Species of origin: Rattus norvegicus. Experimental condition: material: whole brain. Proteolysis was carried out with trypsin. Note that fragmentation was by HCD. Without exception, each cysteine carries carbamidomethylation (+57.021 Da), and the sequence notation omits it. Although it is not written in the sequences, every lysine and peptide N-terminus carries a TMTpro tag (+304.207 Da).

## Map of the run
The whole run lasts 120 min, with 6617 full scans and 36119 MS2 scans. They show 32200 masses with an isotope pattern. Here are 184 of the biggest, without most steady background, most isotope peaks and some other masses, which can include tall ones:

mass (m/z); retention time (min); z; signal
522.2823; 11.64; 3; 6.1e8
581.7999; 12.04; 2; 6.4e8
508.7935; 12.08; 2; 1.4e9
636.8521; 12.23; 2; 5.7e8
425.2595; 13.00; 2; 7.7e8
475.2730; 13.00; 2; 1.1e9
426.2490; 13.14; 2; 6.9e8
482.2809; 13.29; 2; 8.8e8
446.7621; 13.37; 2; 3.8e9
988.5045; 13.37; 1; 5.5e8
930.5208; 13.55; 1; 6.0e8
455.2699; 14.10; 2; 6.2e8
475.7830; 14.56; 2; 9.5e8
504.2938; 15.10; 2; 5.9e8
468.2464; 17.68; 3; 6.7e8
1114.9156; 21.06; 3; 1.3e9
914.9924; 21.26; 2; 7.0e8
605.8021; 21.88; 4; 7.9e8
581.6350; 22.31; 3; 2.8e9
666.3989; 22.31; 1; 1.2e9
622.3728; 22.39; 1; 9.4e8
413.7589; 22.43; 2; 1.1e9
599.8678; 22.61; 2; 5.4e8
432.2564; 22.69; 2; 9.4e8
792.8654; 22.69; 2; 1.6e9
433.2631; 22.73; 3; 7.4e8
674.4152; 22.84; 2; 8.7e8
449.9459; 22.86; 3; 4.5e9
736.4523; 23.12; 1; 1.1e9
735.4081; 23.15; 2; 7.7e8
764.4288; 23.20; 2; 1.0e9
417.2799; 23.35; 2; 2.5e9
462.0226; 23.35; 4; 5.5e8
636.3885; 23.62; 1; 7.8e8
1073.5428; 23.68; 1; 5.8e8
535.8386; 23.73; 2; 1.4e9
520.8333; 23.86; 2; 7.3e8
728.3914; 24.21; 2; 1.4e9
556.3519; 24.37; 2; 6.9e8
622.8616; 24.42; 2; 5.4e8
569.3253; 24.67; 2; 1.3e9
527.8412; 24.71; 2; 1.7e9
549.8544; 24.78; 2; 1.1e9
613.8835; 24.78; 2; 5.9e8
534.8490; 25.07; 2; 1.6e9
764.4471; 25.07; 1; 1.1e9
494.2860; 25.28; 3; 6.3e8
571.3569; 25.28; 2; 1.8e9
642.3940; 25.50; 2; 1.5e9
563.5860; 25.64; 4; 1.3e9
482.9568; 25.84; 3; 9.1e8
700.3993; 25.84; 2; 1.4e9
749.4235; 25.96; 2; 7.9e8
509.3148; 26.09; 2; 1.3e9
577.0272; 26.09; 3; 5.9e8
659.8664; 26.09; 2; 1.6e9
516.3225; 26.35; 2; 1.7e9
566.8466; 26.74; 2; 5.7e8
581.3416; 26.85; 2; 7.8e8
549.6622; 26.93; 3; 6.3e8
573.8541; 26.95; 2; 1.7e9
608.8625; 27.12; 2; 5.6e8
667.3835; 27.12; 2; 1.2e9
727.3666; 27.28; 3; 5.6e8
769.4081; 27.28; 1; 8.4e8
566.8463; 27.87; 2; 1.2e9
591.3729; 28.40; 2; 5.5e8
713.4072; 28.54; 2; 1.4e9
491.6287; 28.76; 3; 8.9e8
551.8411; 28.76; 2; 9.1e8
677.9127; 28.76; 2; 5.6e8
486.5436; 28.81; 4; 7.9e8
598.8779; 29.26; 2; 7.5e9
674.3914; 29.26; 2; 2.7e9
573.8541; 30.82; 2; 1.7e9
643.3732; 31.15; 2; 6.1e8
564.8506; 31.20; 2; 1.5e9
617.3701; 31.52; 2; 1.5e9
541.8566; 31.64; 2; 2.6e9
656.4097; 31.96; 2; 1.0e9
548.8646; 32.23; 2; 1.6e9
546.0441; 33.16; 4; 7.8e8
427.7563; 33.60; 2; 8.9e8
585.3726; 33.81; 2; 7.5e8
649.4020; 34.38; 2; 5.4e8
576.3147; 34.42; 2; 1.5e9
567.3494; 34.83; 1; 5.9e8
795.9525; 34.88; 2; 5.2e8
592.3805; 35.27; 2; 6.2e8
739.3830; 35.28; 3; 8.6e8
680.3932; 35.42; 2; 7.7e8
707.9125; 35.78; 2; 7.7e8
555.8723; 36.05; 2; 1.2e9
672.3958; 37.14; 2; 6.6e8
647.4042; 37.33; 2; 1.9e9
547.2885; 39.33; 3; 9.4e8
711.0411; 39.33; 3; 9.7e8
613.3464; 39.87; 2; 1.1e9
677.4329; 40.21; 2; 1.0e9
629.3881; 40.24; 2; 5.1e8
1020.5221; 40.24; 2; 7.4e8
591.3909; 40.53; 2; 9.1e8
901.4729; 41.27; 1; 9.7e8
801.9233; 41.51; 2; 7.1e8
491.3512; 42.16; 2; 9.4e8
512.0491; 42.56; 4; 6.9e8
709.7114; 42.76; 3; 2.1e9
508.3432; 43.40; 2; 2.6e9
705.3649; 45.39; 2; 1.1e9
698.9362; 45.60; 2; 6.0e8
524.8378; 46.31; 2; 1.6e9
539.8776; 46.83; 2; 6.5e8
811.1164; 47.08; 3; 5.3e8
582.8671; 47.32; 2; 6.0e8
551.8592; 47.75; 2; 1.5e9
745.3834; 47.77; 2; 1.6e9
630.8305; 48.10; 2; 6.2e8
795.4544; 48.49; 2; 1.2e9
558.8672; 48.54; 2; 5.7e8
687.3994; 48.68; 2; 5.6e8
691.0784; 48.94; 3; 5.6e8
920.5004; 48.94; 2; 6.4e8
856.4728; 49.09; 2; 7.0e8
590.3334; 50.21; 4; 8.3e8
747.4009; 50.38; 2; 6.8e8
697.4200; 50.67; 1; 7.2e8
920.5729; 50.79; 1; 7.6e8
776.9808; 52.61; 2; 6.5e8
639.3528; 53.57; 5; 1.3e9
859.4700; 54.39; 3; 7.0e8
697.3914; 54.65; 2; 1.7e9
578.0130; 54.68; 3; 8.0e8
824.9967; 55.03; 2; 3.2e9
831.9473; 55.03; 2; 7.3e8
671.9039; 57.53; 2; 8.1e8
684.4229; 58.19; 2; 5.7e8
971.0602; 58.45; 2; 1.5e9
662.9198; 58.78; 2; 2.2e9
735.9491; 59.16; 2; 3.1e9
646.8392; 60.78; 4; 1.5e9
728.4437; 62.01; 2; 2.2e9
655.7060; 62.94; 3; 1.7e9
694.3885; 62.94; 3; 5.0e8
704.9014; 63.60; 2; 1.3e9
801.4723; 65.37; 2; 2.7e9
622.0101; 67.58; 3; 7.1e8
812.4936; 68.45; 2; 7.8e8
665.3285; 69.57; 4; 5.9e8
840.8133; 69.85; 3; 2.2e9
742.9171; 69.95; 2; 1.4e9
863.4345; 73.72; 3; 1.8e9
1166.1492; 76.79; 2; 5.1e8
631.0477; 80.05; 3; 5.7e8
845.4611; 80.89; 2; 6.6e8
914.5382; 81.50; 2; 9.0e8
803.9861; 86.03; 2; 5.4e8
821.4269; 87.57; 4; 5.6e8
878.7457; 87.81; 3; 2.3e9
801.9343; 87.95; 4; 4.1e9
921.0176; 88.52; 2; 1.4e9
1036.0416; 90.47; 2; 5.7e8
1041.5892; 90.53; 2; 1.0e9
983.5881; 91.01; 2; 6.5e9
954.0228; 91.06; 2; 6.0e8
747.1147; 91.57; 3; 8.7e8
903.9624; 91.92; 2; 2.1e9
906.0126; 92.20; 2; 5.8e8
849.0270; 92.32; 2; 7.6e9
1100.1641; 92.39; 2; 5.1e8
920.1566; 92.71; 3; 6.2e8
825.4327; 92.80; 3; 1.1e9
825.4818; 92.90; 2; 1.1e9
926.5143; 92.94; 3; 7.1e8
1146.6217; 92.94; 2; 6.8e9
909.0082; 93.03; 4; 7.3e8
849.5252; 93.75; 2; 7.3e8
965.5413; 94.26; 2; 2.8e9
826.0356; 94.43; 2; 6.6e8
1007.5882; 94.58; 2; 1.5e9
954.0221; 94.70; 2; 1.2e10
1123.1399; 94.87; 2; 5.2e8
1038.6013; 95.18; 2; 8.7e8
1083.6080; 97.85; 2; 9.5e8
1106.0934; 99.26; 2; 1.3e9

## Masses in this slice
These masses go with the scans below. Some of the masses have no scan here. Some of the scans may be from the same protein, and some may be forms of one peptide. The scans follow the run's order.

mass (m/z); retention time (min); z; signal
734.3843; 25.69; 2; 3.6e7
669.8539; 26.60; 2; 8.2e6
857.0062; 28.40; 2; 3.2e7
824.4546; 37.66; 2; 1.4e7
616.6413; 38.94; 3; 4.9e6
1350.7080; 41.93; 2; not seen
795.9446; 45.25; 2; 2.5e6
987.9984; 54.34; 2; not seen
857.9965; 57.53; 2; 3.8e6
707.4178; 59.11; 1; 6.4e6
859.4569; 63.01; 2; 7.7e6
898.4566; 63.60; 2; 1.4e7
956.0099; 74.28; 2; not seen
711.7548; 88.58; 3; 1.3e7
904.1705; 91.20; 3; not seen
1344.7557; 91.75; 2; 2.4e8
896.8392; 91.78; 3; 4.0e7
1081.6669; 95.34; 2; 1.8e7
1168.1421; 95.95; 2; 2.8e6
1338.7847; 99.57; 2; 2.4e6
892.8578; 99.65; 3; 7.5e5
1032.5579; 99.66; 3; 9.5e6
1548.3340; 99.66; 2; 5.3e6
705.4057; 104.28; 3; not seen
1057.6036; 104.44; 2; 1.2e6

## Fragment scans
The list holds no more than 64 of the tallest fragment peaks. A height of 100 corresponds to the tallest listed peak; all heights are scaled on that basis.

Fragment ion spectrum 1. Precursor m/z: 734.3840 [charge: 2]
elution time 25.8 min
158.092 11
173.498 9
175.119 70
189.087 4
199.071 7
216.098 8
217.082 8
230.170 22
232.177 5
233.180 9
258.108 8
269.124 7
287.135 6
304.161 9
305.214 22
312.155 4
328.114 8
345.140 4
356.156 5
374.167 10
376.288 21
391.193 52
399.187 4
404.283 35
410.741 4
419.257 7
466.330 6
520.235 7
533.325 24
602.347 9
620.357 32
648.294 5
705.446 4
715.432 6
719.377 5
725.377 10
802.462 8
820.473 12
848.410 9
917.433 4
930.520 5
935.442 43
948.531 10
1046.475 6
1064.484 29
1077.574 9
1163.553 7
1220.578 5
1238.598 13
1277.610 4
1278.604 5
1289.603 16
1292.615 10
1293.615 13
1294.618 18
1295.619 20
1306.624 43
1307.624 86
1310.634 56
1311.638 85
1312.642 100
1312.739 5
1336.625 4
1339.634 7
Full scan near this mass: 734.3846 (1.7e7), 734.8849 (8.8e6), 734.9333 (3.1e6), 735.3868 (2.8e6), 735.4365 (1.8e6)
First choice: VESLSQESER - 99%
Marked peaks:
158.092  y1-NH3
175.119  y1
189.087  int ES-CO
199.071  int ES-H2O
216.098  int SQ
217.082  int ES
258.108  int QE
287.135  y2-NH3
304.161  y2
305.214  tag ion
345.140  int SQE
374.167  y3-NH3
376.288  a1
391.193  y3
404.283  b1
520.235  y4
533.325  b2
602.347  b3-H2O
620.357  b3
648.294  y5
715.432  b4-H2O
725.377  precursor-H2O++
802.462  b5-H2O
820.473  b5
848.410  y7
917.433  y8-H2O
930.520  b6-H2O
935.442  y8
948.531  b6
1046.475  y9-H2O
1064.484  y9
1077.574  b7

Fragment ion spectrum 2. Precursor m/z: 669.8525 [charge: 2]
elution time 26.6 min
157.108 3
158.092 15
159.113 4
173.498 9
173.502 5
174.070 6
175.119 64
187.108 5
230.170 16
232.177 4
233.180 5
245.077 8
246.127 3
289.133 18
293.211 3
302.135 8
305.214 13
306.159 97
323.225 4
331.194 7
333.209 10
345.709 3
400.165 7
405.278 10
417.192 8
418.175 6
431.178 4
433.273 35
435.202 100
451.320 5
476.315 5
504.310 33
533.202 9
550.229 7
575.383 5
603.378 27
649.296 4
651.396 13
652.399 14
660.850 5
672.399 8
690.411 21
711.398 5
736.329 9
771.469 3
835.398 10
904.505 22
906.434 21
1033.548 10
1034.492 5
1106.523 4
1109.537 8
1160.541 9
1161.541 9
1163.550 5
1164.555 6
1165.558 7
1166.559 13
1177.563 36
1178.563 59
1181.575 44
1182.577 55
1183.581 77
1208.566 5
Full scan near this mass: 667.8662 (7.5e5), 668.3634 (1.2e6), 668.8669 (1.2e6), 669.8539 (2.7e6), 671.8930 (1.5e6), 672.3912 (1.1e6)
First choice: QAVSVDEMR - 99%
Marked peaks:
157.108  y1-H2O
158.092  y1-NH3
159.113  int VS-CO
175.119  y1
187.108  int VS
245.077  int DE
289.133  y2-NH3
302.135  int SVD
305.214  tag ion
306.159  y2
405.278  a1
417.192  y3-H2O
418.175  y3-NH3
431.178  int SVDE
433.273  b1
435.202  y3
476.315  a2
504.310  b2
533.202  y4-NH3
550.229  y4
575.383  a3
603.378  b3
649.296  y5
660.850  precursor-H2O++
672.399  b4-H2O
690.411  b4
736.329  y6
771.469  b5-H2O
835.398  y7
904.505  b6
906.434  y8
1033.548  b7

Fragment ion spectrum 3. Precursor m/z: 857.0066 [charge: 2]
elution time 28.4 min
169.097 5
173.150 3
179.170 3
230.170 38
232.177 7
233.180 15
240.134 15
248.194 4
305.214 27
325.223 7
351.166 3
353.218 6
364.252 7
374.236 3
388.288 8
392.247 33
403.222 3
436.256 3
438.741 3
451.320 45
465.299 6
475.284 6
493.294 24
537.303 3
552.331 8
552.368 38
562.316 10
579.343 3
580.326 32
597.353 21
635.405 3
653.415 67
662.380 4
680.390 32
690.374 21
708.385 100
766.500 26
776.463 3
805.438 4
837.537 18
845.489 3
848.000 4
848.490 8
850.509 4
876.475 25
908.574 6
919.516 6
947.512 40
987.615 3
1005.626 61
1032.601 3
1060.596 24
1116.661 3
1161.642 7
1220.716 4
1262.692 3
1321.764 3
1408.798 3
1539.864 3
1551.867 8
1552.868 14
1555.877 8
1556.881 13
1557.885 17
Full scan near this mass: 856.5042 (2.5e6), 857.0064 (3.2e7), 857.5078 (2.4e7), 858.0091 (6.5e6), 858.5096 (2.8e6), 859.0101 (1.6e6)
First choice: STSQPAAITTK - 99%
Marked peaks:
169.097  int PA
240.134  int PAA
305.214  tag ion
353.218  int PAAI
364.252  a1
392.247  b1
451.320  y1
465.299  a2
475.284  b2-H2O
493.294  b2
552.331  a3
552.368  y2
562.316  b3-H2O
580.326  b3
635.405  y3-H2O
653.415  y3
680.390  a4
690.374  b4-H2O
708.385  b4
766.500  y4
805.438  b5
837.537  y5
848.000  precursor-H2O++
848.490  precursor-NH3++
876.475  b6
908.574  y6
919.516  a7
947.512  b7
987.615  y7-H2O
1005.626  y7
1032.601  a8
1060.596  b8
1116.661  y8-NH3
1161.642  b9
1220.716  y9
1262.692  b10
1321.764  y10

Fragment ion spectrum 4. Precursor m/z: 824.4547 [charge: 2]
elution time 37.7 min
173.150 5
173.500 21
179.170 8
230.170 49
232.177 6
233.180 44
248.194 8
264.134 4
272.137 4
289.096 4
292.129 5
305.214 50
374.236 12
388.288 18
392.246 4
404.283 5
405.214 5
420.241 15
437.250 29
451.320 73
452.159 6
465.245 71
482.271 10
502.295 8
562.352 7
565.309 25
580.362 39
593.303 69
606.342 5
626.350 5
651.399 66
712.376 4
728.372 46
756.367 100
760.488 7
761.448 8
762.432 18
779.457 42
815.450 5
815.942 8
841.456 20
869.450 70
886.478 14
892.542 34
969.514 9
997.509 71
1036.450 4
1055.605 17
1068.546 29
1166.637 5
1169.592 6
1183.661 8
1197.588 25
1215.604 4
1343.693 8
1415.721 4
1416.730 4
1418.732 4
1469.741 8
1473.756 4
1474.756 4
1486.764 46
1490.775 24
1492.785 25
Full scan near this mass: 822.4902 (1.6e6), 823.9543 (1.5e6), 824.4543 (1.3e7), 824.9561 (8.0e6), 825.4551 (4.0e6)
First choice: CQYLQAEK - 99%
Marked peaks:
264.134  int QY-CO
292.129  int QY
305.214  tag ion
405.214  int QYL
437.250  a1
451.320  y1
465.245  b1
562.352  y2-H2O
565.309  a2
580.362  y2
593.303  b2
651.399  y3
728.372  a3
756.367  b3
761.448  y4-H2O
762.432  y4-NH3
779.457  y4
815.450  precursor-H2O++
815.942  precursor-NH3++
841.456  a4
869.450  b4
892.542  y5
969.514  a5
997.509  b5
1055.605  y6
1068.546  b6
1166.637  y7-NH3
1169.592  a7
1183.661  y7
1197.588  b7

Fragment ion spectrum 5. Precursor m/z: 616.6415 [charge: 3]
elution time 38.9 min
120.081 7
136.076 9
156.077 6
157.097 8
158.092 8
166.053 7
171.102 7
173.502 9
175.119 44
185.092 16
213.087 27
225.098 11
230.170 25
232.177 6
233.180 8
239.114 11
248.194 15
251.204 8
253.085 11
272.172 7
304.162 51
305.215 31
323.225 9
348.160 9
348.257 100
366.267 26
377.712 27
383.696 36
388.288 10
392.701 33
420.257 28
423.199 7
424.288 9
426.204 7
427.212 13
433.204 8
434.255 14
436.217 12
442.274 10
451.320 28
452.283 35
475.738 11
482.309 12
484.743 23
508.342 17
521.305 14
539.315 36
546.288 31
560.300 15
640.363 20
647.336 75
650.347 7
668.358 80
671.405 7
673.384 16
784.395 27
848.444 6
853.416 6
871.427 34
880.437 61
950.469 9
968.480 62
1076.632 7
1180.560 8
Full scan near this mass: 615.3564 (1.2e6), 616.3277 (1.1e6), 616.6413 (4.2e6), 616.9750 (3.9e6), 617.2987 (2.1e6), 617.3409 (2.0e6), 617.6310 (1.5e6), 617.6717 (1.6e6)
First choice: FSEPDPSHTLEER - 99%
Marked peaks:
120.081  immonium F
157.097  int PS-CO
158.092  y1-NH3
175.119  y1
185.092  int PS
213.087  int PD
225.098  int SH
239.114  int HT
304.162  y2
305.215  tag ion
383.696  y6-H2O++
392.701  y6++
423.199  int PSHT
424.288  a1
427.212  y7-H2O++
433.204  y3
436.217  y7++
452.283  b1
475.738  y8-H2O++
484.743  y8++
521.305  b2-H2O
539.315  b2
546.288  y4
640.363  a3
647.336  y5
650.347  b3-H2O
668.358  b3
784.395  y6
853.416  y7-H2O
871.427  y7
880.437  b5
950.469  y8-H2O
968.480  y8
1180.560  y10

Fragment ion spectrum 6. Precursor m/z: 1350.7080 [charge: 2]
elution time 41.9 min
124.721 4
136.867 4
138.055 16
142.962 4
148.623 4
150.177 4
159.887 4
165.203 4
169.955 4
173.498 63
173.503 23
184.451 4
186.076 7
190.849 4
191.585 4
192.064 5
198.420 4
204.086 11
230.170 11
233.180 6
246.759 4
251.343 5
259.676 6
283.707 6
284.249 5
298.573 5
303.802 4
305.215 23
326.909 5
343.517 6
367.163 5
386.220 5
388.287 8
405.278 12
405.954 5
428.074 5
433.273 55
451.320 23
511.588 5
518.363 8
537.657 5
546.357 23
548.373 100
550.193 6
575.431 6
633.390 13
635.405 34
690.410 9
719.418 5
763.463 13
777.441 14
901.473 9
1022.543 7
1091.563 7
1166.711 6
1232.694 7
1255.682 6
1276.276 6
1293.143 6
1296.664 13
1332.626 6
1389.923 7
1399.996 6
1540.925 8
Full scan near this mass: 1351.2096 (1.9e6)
First choice: QISGSSTGCLSSPNASVQSPK - 99%
Marked peaks:
305.215  tag ion
405.278  a1
433.273  b1
451.320  y1
518.363  a2
546.357  b2
548.373  y2
633.390  b3
635.405  y3
690.410  b4
763.463  y4
777.441  b5
1022.543  b8

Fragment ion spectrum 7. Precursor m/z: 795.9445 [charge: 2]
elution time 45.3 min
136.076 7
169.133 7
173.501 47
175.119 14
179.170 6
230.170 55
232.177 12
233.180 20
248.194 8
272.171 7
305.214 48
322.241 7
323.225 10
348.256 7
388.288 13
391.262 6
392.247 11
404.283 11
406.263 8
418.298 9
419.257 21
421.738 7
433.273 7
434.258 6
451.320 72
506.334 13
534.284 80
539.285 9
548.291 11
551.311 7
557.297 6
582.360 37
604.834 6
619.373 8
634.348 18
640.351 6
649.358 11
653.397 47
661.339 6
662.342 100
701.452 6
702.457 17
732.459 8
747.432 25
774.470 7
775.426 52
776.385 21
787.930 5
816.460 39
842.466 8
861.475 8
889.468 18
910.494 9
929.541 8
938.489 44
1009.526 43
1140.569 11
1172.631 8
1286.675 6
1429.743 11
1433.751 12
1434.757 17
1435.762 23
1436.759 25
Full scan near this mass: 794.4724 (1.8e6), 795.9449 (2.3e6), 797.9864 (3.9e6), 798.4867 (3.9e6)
First choice: NDQIYAMK - 99%
Marked peaks:
136.076  immonium Y
305.214  tag ion
391.262  a1
419.257  b1
451.320  y1
534.284  b2
582.360  y2
634.348  a3
653.397  y3
662.342  b3
747.432  a4
775.426  b4
816.460  y4
910.494  a5
929.541  y5
938.489  b5
1009.526  b6
1140.569  b7
1172.631  y7

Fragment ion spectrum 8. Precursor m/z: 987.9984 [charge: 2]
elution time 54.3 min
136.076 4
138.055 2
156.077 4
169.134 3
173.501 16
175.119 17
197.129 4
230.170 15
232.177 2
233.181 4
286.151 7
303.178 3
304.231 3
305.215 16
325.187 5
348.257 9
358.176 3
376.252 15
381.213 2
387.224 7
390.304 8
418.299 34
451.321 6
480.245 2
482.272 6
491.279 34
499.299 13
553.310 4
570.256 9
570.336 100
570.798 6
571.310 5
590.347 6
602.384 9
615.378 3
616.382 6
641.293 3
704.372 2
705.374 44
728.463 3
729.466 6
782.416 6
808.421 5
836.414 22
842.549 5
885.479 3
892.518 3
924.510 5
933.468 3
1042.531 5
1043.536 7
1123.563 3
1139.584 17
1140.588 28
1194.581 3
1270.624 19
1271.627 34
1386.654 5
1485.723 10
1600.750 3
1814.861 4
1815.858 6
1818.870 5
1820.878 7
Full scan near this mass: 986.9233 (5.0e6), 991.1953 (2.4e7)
First choice: ADVDMPPYPDAPVQR - 99%
Marked peaks:
136.076  immonium Y
169.134  int PV-CO
175.119  y1
197.129  int PV
286.151  y2-NH3
303.178  y2
305.215  tag ion
325.187  int PVQ
348.257  a1
358.176  int PPY
376.252  b1
480.245  int PDAPV
482.272  y4-NH3
491.279  b2
499.299  y4
553.310  y5-NH3
570.256  int PPYPD
570.336  y5
590.347  b3
641.293  int PPYPDA
705.374  b4
782.416  y7
808.421  a5
836.414  b5
933.468  b6
1042.531  y9
1139.584  y10
1270.624  y11

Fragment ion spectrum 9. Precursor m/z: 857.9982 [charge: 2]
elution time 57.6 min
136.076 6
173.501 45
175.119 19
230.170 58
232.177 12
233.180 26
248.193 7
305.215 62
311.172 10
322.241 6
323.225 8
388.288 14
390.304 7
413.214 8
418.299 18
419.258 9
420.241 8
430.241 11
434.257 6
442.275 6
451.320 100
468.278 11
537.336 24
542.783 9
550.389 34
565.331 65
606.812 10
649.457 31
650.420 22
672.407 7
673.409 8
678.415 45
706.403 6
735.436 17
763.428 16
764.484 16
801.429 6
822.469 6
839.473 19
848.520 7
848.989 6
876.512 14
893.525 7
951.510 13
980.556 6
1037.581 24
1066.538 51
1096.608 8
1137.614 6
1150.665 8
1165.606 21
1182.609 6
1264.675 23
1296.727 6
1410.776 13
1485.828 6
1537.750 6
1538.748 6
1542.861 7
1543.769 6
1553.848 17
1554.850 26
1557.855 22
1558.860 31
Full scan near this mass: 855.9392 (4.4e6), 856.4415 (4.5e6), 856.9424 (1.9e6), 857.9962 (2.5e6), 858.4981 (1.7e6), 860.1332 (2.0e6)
First choice: PYLGSEDVVK - 99%
Marked peaks:
136.076  immonium Y
305.215  tag ion
451.320  y1
537.336  a2
550.389  y2
565.331  b2
649.457  y3
650.420  a3
678.415  b3
735.436  b4
764.484  y4
822.469  b5
848.989  precursor-H2O++
893.525  y5
951.510  b6
980.556  y6
1037.581  y7
1066.538  b7
1137.614  a8
1150.665  y8
1165.606  b8
1264.675  b9

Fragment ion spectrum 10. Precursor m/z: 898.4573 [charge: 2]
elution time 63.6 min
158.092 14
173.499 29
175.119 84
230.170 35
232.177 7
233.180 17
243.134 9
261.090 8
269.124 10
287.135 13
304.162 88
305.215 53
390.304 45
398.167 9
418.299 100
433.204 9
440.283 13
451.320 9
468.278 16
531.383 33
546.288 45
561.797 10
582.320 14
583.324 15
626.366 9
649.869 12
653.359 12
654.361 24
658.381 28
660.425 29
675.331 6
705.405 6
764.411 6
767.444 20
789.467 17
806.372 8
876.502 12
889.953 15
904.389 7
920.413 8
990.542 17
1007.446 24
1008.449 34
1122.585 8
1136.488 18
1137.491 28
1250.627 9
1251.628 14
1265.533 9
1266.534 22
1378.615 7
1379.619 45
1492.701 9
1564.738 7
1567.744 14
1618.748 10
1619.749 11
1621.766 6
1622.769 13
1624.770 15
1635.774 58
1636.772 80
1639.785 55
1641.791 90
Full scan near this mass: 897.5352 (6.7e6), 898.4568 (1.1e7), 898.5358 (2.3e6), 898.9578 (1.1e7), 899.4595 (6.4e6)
First choice: LLEESNMELEER - 99%
Marked peaks:
158.092  y1-NH3
175.119  y1
243.134  int LE
261.090  int ME
287.135  y2-NH3
304.162  y2
305.215  tag ion
390.304  a1
418.299  b1
433.204  y3
531.383  b2
546.288  y4
660.425  b3
675.331  y5
789.467  b4
806.372  y6
876.502  b5
920.413  y7
990.542  b6
1007.446  y8
1136.488  y9
1250.627  b8
1265.533  y10
1378.615  y11

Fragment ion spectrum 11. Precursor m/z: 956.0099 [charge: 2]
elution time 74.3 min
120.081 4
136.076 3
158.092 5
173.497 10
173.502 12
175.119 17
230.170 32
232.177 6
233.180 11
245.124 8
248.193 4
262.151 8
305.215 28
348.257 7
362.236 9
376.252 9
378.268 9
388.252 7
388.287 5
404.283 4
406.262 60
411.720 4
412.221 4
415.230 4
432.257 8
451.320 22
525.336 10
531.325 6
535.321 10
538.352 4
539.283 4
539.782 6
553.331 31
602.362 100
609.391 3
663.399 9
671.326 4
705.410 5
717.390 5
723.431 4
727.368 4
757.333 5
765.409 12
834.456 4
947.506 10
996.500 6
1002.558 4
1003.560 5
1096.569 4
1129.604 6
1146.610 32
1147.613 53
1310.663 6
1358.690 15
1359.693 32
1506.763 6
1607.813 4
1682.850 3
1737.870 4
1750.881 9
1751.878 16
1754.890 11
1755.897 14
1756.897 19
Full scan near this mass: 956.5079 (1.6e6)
First choice: TFPDGSSVVDAVGISR - 99%
Marked peaks:
120.081  immonium F
158.092  y1-NH3
175.119  y1
245.124  y2-NH3
262.151  y2
305.215  tag ion
378.268  a1
406.262  b1
415.230  y4-NH3
432.257  y4
525.336  a2
531.325  y5
535.321  b2-H2O
553.331  b2
602.362  y6
717.390  y7
765.409  b4
947.506  precursor-NH3++
996.500  b7
1002.558  y10
1003.560  y10 13C
1146.610  y12
1358.690  y14

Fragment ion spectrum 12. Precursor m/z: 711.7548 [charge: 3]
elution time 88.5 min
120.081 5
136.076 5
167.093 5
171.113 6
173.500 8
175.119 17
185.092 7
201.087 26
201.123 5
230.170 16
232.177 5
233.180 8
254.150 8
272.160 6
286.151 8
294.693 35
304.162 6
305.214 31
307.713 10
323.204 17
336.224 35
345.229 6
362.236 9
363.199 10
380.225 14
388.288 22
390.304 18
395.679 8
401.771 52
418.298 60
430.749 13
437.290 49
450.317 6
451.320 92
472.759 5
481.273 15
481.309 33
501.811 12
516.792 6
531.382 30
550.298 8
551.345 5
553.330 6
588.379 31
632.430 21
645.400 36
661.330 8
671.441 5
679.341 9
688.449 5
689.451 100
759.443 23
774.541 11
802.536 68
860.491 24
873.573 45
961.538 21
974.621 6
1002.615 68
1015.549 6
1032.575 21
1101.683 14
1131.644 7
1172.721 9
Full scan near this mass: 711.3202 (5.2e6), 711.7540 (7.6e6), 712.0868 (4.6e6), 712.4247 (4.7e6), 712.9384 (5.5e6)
First choice: ILTGLAEVATTNGHK - 99%
Marked peaks:
171.113  int GL
201.087  int AE
254.150  int LTG-H2O
272.160  int LTG
294.693  y2++
305.214  tag ion
323.204  y3++
380.225  y4++
390.304  a1
418.298  b1
430.749  y5++
451.320  y1
472.759  y6-NH3++
481.273  y6++
516.792  y7++
531.382  b2
588.379  y2
632.430  b3
645.400  y3
671.441  b4-H2O
689.451  b4
759.443  y4
774.541  a5
802.536  b5
860.491  y5
873.573  b6
961.538  y6
974.621  a7
1002.615  b7
1015.549  y7-NH3
1032.575  y7
1101.683  b8
1131.644  y8
1172.721  b9

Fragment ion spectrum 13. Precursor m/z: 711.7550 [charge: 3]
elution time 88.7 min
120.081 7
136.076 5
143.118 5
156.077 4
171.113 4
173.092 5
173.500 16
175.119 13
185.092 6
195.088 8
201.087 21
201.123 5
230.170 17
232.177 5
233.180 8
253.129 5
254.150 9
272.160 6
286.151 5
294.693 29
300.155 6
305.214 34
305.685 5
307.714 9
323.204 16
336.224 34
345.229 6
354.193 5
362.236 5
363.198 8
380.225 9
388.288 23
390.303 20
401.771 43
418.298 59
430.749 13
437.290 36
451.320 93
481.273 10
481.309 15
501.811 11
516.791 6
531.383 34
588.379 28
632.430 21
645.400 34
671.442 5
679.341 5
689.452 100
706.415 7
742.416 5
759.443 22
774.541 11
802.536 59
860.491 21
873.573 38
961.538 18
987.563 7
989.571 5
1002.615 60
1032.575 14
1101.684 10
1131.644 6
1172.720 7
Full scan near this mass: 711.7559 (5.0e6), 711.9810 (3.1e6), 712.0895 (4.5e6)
Same precursor as scan 12 and at about the same time. Recurring here: scan 12's y4++, y5, y5++, y6, y6++, y7, y7++ and y8.
First choice: ILTGLAEVATTNGHK - 99%
Marked peaks:
143.118  int GL-CO
171.113  int GL
173.092  int AT
195.088  int GH
201.087  int AE
254.150  int LTG-H2O
272.160  int LTG
294.693  y2++
300.155  int AEV
305.214  tag ion
323.204  y3++
380.225  y4++
390.303  a1
418.298  b1
430.749  y5++
451.320  y1
481.273  y6++
516.791  y7++
531.383  b2
588.379  y2
632.430  b3
645.400  y3
671.442  b4-H2O
689.452  b4
742.416  y4-NH3
759.443  y4
774.541  a5
802.536  b5
860.491  y5
873.573  b6
961.538  y6
1002.615  b7
1032.575  y7
1101.684  b8
1131.644  y8
1172.720  b9

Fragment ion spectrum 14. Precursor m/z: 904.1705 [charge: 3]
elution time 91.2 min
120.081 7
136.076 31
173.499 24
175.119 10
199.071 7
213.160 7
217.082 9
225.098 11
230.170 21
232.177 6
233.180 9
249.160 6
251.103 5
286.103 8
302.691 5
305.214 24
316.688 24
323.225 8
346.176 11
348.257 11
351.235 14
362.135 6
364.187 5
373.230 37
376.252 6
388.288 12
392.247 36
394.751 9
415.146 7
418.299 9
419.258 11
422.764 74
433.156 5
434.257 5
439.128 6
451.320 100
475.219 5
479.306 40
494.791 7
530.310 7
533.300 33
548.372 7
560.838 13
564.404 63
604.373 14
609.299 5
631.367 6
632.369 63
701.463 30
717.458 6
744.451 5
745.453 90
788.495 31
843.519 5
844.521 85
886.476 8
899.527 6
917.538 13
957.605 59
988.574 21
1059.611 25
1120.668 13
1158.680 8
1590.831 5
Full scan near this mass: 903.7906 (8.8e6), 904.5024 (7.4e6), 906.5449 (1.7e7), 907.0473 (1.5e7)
First choice: NNVLVLYSESEVAAESHLK - 99%
Marked peaks:
136.076  immonium Y
199.071  int SE-H2O
213.160  int VL
217.082  int SE
225.098  int SH
251.103  int YS
305.214  tag ion
346.176  int LYS-H2O
351.235  y3++
364.187  int LYS
394.751  y4++
419.258  b1
433.156  int SESE
451.320  y1
494.791  y6++
530.310  y7++
533.300  b2
564.404  y2
604.373  a3
632.369  b3
701.463  y3
717.458  a4
745.453  b4
788.495  y4
844.521  b5
899.527  y5-H2O
917.538  y5
957.605  b6
988.574  y6
1059.611  y7
1120.668  b7
1158.680  y8
1590.831  y12

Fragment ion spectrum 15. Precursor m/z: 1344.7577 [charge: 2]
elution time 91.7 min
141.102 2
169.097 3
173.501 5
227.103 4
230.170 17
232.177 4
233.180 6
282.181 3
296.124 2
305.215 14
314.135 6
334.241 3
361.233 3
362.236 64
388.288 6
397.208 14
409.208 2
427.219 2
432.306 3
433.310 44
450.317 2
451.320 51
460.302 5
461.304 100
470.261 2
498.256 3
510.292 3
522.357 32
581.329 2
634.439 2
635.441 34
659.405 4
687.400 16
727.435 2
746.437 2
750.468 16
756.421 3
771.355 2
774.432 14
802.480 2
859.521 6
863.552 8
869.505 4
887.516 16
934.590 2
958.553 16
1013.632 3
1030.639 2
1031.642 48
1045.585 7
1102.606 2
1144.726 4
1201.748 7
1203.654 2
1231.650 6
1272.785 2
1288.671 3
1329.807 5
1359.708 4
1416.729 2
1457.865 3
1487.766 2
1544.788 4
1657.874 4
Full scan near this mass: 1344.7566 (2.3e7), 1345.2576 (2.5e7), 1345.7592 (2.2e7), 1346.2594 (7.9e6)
First choice: GVPESLASGEGAGAGLPALDLAK - 99%
Marked peaks:
141.102  int PA-CO
169.097  int PA
227.103  int PE
282.181  int LPA
296.124  int PES-H2O
305.215  tag ion
314.135  int PES
334.241  a1
362.236  b1
397.208  int PALD
427.219  int PESL
433.310  a2
451.320  y1
461.304  b2
498.256  int PESLA
510.292  int PALDL
522.357  y2
581.329  int PALDLA
635.441  y3
659.405  a4
687.400  b4
746.437  a5
750.468  y4
756.421  b5-H2O
774.432  b5
859.521  a6
863.552  y5
869.505  b6-H2O
887.516  b6
934.590  y6
958.553  b7
1013.632  y7-H2O
1031.642  y7
1045.585  b8
1102.606  b9
1144.726  y8
1201.748  y9
1203.654  a10
1231.650  b10
1272.785  y10
1288.671  b11
1329.807  y11
1359.708  b12
1416.729  b13
1457.865  y13
1487.766  b14
1544.788  b15
1657.874  b16

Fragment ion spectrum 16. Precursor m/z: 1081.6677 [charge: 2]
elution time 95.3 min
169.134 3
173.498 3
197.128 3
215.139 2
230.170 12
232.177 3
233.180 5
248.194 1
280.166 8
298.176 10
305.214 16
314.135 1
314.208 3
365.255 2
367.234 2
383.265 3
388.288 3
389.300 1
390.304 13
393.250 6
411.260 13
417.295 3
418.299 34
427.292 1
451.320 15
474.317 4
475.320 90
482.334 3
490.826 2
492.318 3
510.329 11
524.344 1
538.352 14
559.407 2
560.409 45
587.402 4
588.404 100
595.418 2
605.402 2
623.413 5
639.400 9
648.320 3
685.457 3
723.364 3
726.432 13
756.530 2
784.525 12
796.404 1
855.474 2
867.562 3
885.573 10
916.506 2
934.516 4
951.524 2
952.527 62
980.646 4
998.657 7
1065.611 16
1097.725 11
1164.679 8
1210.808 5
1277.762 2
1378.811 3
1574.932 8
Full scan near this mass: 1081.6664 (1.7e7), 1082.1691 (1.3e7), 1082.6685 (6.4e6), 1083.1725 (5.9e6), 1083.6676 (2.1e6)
First choice: LGIPVTIVLPESTSK - 99%
Marked peaks:
169.134  int PV-CO
197.128  int PV
215.139  int TI
280.166  int PVT-H2O
298.176  int PVT
305.214  tag ion
314.135  int PES
314.208  int VTI
367.234  int GIPV
390.304  a1
411.260  int IPVT
418.299  b1
427.292  int TIVL
451.320  y1
475.320  b2
510.329  int PVTIV
538.352  y2
560.409  a3
588.404  b3
623.413  int PVTIVL
639.400  y3
685.457  b4
726.432  y4
756.530  a5
784.525  b5
855.474  y5
867.562  b6-H2O
885.573  b6
934.516  y6-H2O
952.527  y6
980.646  b7-H2O
998.657  b7
1065.611  y7
1097.725  b8
1164.679  y8
1210.808  b9
1277.762  y9
1378.811  y10
1574.932  y12

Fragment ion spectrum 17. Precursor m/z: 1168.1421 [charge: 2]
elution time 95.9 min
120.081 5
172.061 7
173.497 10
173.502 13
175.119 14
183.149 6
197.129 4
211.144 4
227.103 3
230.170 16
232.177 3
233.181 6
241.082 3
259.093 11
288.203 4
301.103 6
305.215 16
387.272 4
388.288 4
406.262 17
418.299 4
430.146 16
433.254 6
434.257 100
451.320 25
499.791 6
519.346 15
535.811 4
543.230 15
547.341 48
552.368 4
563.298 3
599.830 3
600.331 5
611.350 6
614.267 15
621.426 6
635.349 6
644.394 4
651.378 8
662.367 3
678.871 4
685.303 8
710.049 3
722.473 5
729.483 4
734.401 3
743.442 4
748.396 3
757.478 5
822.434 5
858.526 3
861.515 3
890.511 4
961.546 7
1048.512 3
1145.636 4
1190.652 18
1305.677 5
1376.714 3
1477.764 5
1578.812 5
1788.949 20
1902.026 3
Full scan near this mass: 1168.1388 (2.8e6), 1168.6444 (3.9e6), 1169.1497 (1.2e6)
First choice: EIPLTTADQTAFLNEVLR - 99%
Marked peaks:
120.081  immonium F
175.119  y1
183.149  int IP-CO
211.144  int IP
288.203  y2
305.215  tag ion
387.272  y3
406.262  a1
434.257  b1
519.346  a2
547.341  b2
644.394  b3
729.483  a4
743.442  y6
757.478  b4
858.526  b5
890.511  y7
961.546  y8
1145.636  b8
1190.652  y10
1305.677  y11
1376.714  y12
1477.764  y13
1578.812  y14
1788.949  y16
1902.026  y17

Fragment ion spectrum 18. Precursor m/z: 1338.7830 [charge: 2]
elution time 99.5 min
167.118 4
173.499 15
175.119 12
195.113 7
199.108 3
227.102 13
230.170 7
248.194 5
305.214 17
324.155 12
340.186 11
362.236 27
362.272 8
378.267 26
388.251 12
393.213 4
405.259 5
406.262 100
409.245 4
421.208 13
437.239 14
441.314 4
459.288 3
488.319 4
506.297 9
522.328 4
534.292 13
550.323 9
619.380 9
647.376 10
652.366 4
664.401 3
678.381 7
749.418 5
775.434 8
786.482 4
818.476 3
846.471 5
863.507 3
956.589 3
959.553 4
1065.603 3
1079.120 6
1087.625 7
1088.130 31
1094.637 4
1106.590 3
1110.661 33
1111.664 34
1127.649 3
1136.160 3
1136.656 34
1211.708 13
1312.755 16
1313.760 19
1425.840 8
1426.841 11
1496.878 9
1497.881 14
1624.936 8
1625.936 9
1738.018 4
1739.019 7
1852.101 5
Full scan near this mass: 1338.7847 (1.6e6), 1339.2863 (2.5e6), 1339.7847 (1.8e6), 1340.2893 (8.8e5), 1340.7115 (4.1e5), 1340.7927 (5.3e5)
First choice: TPPPELLQALTTPGGLGQLTLVR - 99%
Marked peaks:
175.119  y1
305.214  tag ion
324.155  int PPE
340.186  int PEL
378.267  a1
406.262  b1
421.208  int PPPE
437.239  int PPEL
488.319  y4
534.292  int PPPEL
550.323  int PPELL
647.376  int PPPELL
652.366  int PELLQA
678.381  int PPELLQ
786.482  y7
956.589  y9
1079.120  y21-NH3++
1087.625  y21++
1110.661  y11
1111.664  y11 13C
1127.649  y22-NH3++
1136.160  y22++
1211.708  y12
1312.755  y13
1313.760  y13 13C
1425.840  y14
1426.841  y14 13C
1496.878  y15
1497.881  y15 13C
1624.936  y16
1625.936  y16 13C
1738.018  y17
1739.019  y17 13C

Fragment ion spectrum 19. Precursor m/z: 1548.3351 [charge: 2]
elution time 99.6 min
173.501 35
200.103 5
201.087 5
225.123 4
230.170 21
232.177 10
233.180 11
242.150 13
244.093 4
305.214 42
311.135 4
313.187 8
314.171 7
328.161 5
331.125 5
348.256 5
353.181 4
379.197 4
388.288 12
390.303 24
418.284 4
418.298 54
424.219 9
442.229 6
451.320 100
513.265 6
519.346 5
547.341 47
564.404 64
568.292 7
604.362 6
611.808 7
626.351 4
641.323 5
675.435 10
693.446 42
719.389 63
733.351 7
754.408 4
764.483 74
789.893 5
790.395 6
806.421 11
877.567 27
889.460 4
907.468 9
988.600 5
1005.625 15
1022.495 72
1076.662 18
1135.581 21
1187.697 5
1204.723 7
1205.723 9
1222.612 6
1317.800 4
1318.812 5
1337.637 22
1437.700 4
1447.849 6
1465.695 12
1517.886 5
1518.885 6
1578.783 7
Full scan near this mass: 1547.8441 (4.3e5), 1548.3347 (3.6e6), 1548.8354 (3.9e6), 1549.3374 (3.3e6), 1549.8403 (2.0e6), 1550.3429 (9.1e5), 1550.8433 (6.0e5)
First choice: LEGDSTDLSDQIAELQAQIAELK - 99%
Marked peaks:
200.103  int QA
201.087  int AE
242.150  int QI
244.093  int DQ
305.214  tag ion
313.187  int QIA
314.171  int IAE
328.161  int QAQ
331.125  int SDQ
390.303  a1
418.298  b1
442.229  int QIAE
451.320  y1
519.346  a2
547.341  b2
564.404  y2
604.362  b3
675.435  y3-H2O
693.446  y3
719.389  b4
764.483  y4
806.421  b5
877.567  y5
889.460  b6-H2O
907.468  b6
988.600  y6-NH3
1005.625  y6
1022.495  b7
1076.662  y7
1135.581  b8
1187.697  y8-NH3
1204.723  y8
1205.723  y8 13C
1222.612  b9
1317.800  y9
1318.812  y9 13C
1337.637  b10
1437.700  a11
1465.695  b11
1517.886  y11
1518.885  y11 13C
1578.783  b12

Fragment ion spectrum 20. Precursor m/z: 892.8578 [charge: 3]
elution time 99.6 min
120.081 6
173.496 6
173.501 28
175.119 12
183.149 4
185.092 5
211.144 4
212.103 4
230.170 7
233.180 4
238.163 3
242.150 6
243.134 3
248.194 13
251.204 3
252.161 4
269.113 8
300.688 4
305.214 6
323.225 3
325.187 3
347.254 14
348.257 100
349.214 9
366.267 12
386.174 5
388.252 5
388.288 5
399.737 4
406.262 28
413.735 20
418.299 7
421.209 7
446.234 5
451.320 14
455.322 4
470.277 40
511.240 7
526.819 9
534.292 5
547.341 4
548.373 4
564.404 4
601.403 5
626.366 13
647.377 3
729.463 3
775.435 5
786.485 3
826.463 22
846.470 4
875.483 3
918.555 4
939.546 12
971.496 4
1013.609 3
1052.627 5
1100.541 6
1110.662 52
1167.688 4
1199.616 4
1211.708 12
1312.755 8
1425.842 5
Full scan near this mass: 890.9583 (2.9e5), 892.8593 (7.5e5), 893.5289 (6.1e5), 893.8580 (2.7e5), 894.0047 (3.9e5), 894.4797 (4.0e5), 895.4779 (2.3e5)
The same neutral mass as scan 18, in a different charge state and at about the same time. Shared peaks include that scan's b1, y1, y7, y11, y12, y13 and y14.
First choice: TPPPELLQALTTPGGLGQLTLVR - 99%
Marked peaks:
175.119  y1
212.103  int PGG
305.214  tag ion
325.187  int PGGL
406.262  b1
421.209  int PPPE
534.292  int PPPEL
601.403  y5
647.377  int PPPELL
729.463  y6
786.485  y7
826.463  b5
939.546  b6
1013.609  y10
1052.627  b7
1110.662  y11
1211.708  y12
1312.755  y13
1425.842  y14

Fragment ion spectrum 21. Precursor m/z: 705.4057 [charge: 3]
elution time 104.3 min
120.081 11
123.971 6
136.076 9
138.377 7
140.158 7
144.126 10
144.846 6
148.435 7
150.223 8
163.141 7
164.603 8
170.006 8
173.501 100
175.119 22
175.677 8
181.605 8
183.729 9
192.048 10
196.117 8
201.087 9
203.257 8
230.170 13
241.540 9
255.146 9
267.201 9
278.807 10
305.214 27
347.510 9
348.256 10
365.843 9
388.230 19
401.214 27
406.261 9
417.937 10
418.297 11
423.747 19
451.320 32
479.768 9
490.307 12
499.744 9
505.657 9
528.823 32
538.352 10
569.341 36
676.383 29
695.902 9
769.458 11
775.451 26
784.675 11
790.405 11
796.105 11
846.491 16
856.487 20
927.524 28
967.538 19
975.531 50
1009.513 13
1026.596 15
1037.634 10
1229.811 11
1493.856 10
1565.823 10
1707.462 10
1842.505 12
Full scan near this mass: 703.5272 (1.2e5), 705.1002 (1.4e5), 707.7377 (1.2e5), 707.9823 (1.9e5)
First choice: LEEVAELVASSLPSPLR - 99%
Marked peaks:
175.119  y1
305.214  tag ion
418.297  b1
569.341  y5
676.383  b3
769.458  y7
775.451  b4
846.491  b5
856.487  y8
927.524  y9
975.531  b6
1026.596  y10

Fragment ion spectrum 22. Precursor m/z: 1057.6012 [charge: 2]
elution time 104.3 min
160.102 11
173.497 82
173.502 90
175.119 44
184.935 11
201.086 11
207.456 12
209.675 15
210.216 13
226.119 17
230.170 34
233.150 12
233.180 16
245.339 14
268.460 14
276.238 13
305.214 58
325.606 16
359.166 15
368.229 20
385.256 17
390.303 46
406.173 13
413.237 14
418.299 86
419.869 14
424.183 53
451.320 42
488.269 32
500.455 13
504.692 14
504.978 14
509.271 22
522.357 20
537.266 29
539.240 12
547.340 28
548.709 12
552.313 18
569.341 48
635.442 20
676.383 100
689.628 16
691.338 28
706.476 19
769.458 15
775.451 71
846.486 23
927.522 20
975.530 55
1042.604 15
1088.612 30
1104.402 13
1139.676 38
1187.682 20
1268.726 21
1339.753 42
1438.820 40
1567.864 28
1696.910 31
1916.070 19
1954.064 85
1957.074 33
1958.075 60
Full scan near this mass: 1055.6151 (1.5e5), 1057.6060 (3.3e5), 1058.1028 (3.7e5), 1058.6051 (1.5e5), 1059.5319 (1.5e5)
The same neutral mass as scan 21, in a different charge state and at about the same time. Shared peaks include scan 21's b3, b4, b5, b6, y1, y5, y7 and y9.
First choice: LEEVAELVASSLPSPLR - 99%
Marked peaks:
175.119  y1
201.086  int AE
305.214  tag ion
368.229  y3-NH3
385.256  y3
390.303  a1
413.237  int VAEL
418.299  b1
547.340  b2
552.313  y5-NH3
569.341  y5
676.383  b3
769.458  y7
775.451  b4
846.486  b5
927.522  y9
975.530  b6
1088.612  b7
1139.676  y11
1187.682  b8
1268.726  y12
1339.753  y13
1438.820  y14
1567.864  y15
1696.910  y16

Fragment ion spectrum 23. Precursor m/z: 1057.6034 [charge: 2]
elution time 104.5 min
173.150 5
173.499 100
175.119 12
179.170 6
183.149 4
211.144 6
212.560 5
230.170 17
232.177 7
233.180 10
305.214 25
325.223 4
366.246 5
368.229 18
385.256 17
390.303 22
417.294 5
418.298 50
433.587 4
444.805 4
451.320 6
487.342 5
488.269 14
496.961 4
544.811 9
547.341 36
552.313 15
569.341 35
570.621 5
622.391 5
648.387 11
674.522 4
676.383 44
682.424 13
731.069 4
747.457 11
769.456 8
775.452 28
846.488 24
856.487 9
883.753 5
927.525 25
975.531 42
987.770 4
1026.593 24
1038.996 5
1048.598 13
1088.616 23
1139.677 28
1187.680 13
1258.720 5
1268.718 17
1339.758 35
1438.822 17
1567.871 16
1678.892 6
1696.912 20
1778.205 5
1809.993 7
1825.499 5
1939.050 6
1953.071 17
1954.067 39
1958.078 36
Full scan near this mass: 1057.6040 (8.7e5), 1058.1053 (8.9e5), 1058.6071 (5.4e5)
The same neutral mass as scan 21, at another charge and at about the same time. Shared peaks include scan 21's b5, b6, y1, y5, y7, y8, y9 and y10.
First choice: LEEVAELVASSLPSPLR - 99%
Marked peaks:
175.119  y1
183.149  int LP-CO
211.144  int LP
305.214  tag ion
368.229  y3-NH3
385.256  y3
390.303  a1
418.298  b1
547.341  b2
552.313  y5-NH3
569.341  y5
648.387  a3
676.383  b3
682.424  y6
747.457  a4
769.456  y7
775.452  b4
846.488  b5
856.487  y8
927.525  y9
975.531  b6
1026.593  y10
1048.598  precursor-H2O++
1088.616  b7
1139.677  y11
1187.680  b8
1258.720  b9
1268.718  y12
1339.758  y13
1438.822  y14
1567.871  y15
1678.892  y16-H2O
1696.912  y16

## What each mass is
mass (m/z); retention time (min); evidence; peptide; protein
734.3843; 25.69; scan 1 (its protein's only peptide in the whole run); VESLSQESER; Chmp7 (rests on one peptide)
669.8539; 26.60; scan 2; QAVSVDEMR; Kif3a
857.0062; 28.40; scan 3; STSQPAAITTK; Ppp4r3a
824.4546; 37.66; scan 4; CQYLQAEK; Myh9
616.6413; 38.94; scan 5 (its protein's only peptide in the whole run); FSEPDPSHTLEER; Smoc1 (rests on one peptide)
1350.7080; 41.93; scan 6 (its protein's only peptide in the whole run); QISGSSTGCLSSPNASVQSPK; Ivns1abp (rests on one peptide)
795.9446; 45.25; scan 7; NDQIYAMK; Prkcz
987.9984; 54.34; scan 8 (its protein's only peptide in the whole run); ADVDMPPYPDAPVQR; Tdrd7 (rests on one peptide)
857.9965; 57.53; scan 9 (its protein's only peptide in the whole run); PYLGSEDVVK; Ap4b1 (rests on one peptide)
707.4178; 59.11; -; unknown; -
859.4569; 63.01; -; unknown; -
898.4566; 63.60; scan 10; LLEESNMELEER; Kif3a
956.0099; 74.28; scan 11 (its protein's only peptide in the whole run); TFPDGSSVVDAVGISR; Lonrf2 (rests on one peptide)
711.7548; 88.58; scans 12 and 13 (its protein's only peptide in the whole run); ILTGLAEVATTNGHK; Hace1 (rests on one peptide)
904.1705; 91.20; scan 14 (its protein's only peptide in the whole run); NNVLVLYSESEVAAESHLK; Pdia5 (rests on one peptide)
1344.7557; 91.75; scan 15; GVPESLASGEGAGAGLPALDLAK; Ddah2
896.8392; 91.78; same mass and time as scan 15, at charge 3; GVPESLASGEGAGAGLPALDLAK; Ddah2
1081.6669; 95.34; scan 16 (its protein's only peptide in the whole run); LGIPVTIVLPESTSK; Sdsl (rests on one peptide)
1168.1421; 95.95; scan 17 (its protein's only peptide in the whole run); EIPLTTADQTAFLNEVLR; Szt2 (rests on one peptide)
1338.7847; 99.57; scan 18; TPPPELLQALTTPGGLGQLTLVR; Htt
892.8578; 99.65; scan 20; TPPPELLQALTTPGGLGQLTLVR; Htt
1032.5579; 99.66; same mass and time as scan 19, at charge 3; LEGDSTDLSDQIAELQAQIAELK; Myh9
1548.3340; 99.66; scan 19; LEGDSTDLSDQIAELQAQIAELK; Myh9
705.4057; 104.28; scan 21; LEEVAELVASSLPSPLR; Ppp4r3a
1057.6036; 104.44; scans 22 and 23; LEEVAELVASSLPSPLR; Ppp4r3a

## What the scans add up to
- Scans 2 and 10: 2 peptides of Kinesin-like protein (Kif3a, A0A8I6AP89). These scans cover residues 35-43 and 496-507 of its 720 residues.
- Scans 3, 21, 22 and 23: 2 peptides of SMEK homolog 1 (Ppp4r3a, A0A8I6AS21). These scans cover residues 140-156 and 787-797 of its 833 residues.
- Scans 4 and 19: 2 peptides of Myosin-9 (Myh9, Q62812). These scans cover residues 931-938 and 1053-1075 of its 1961 residues.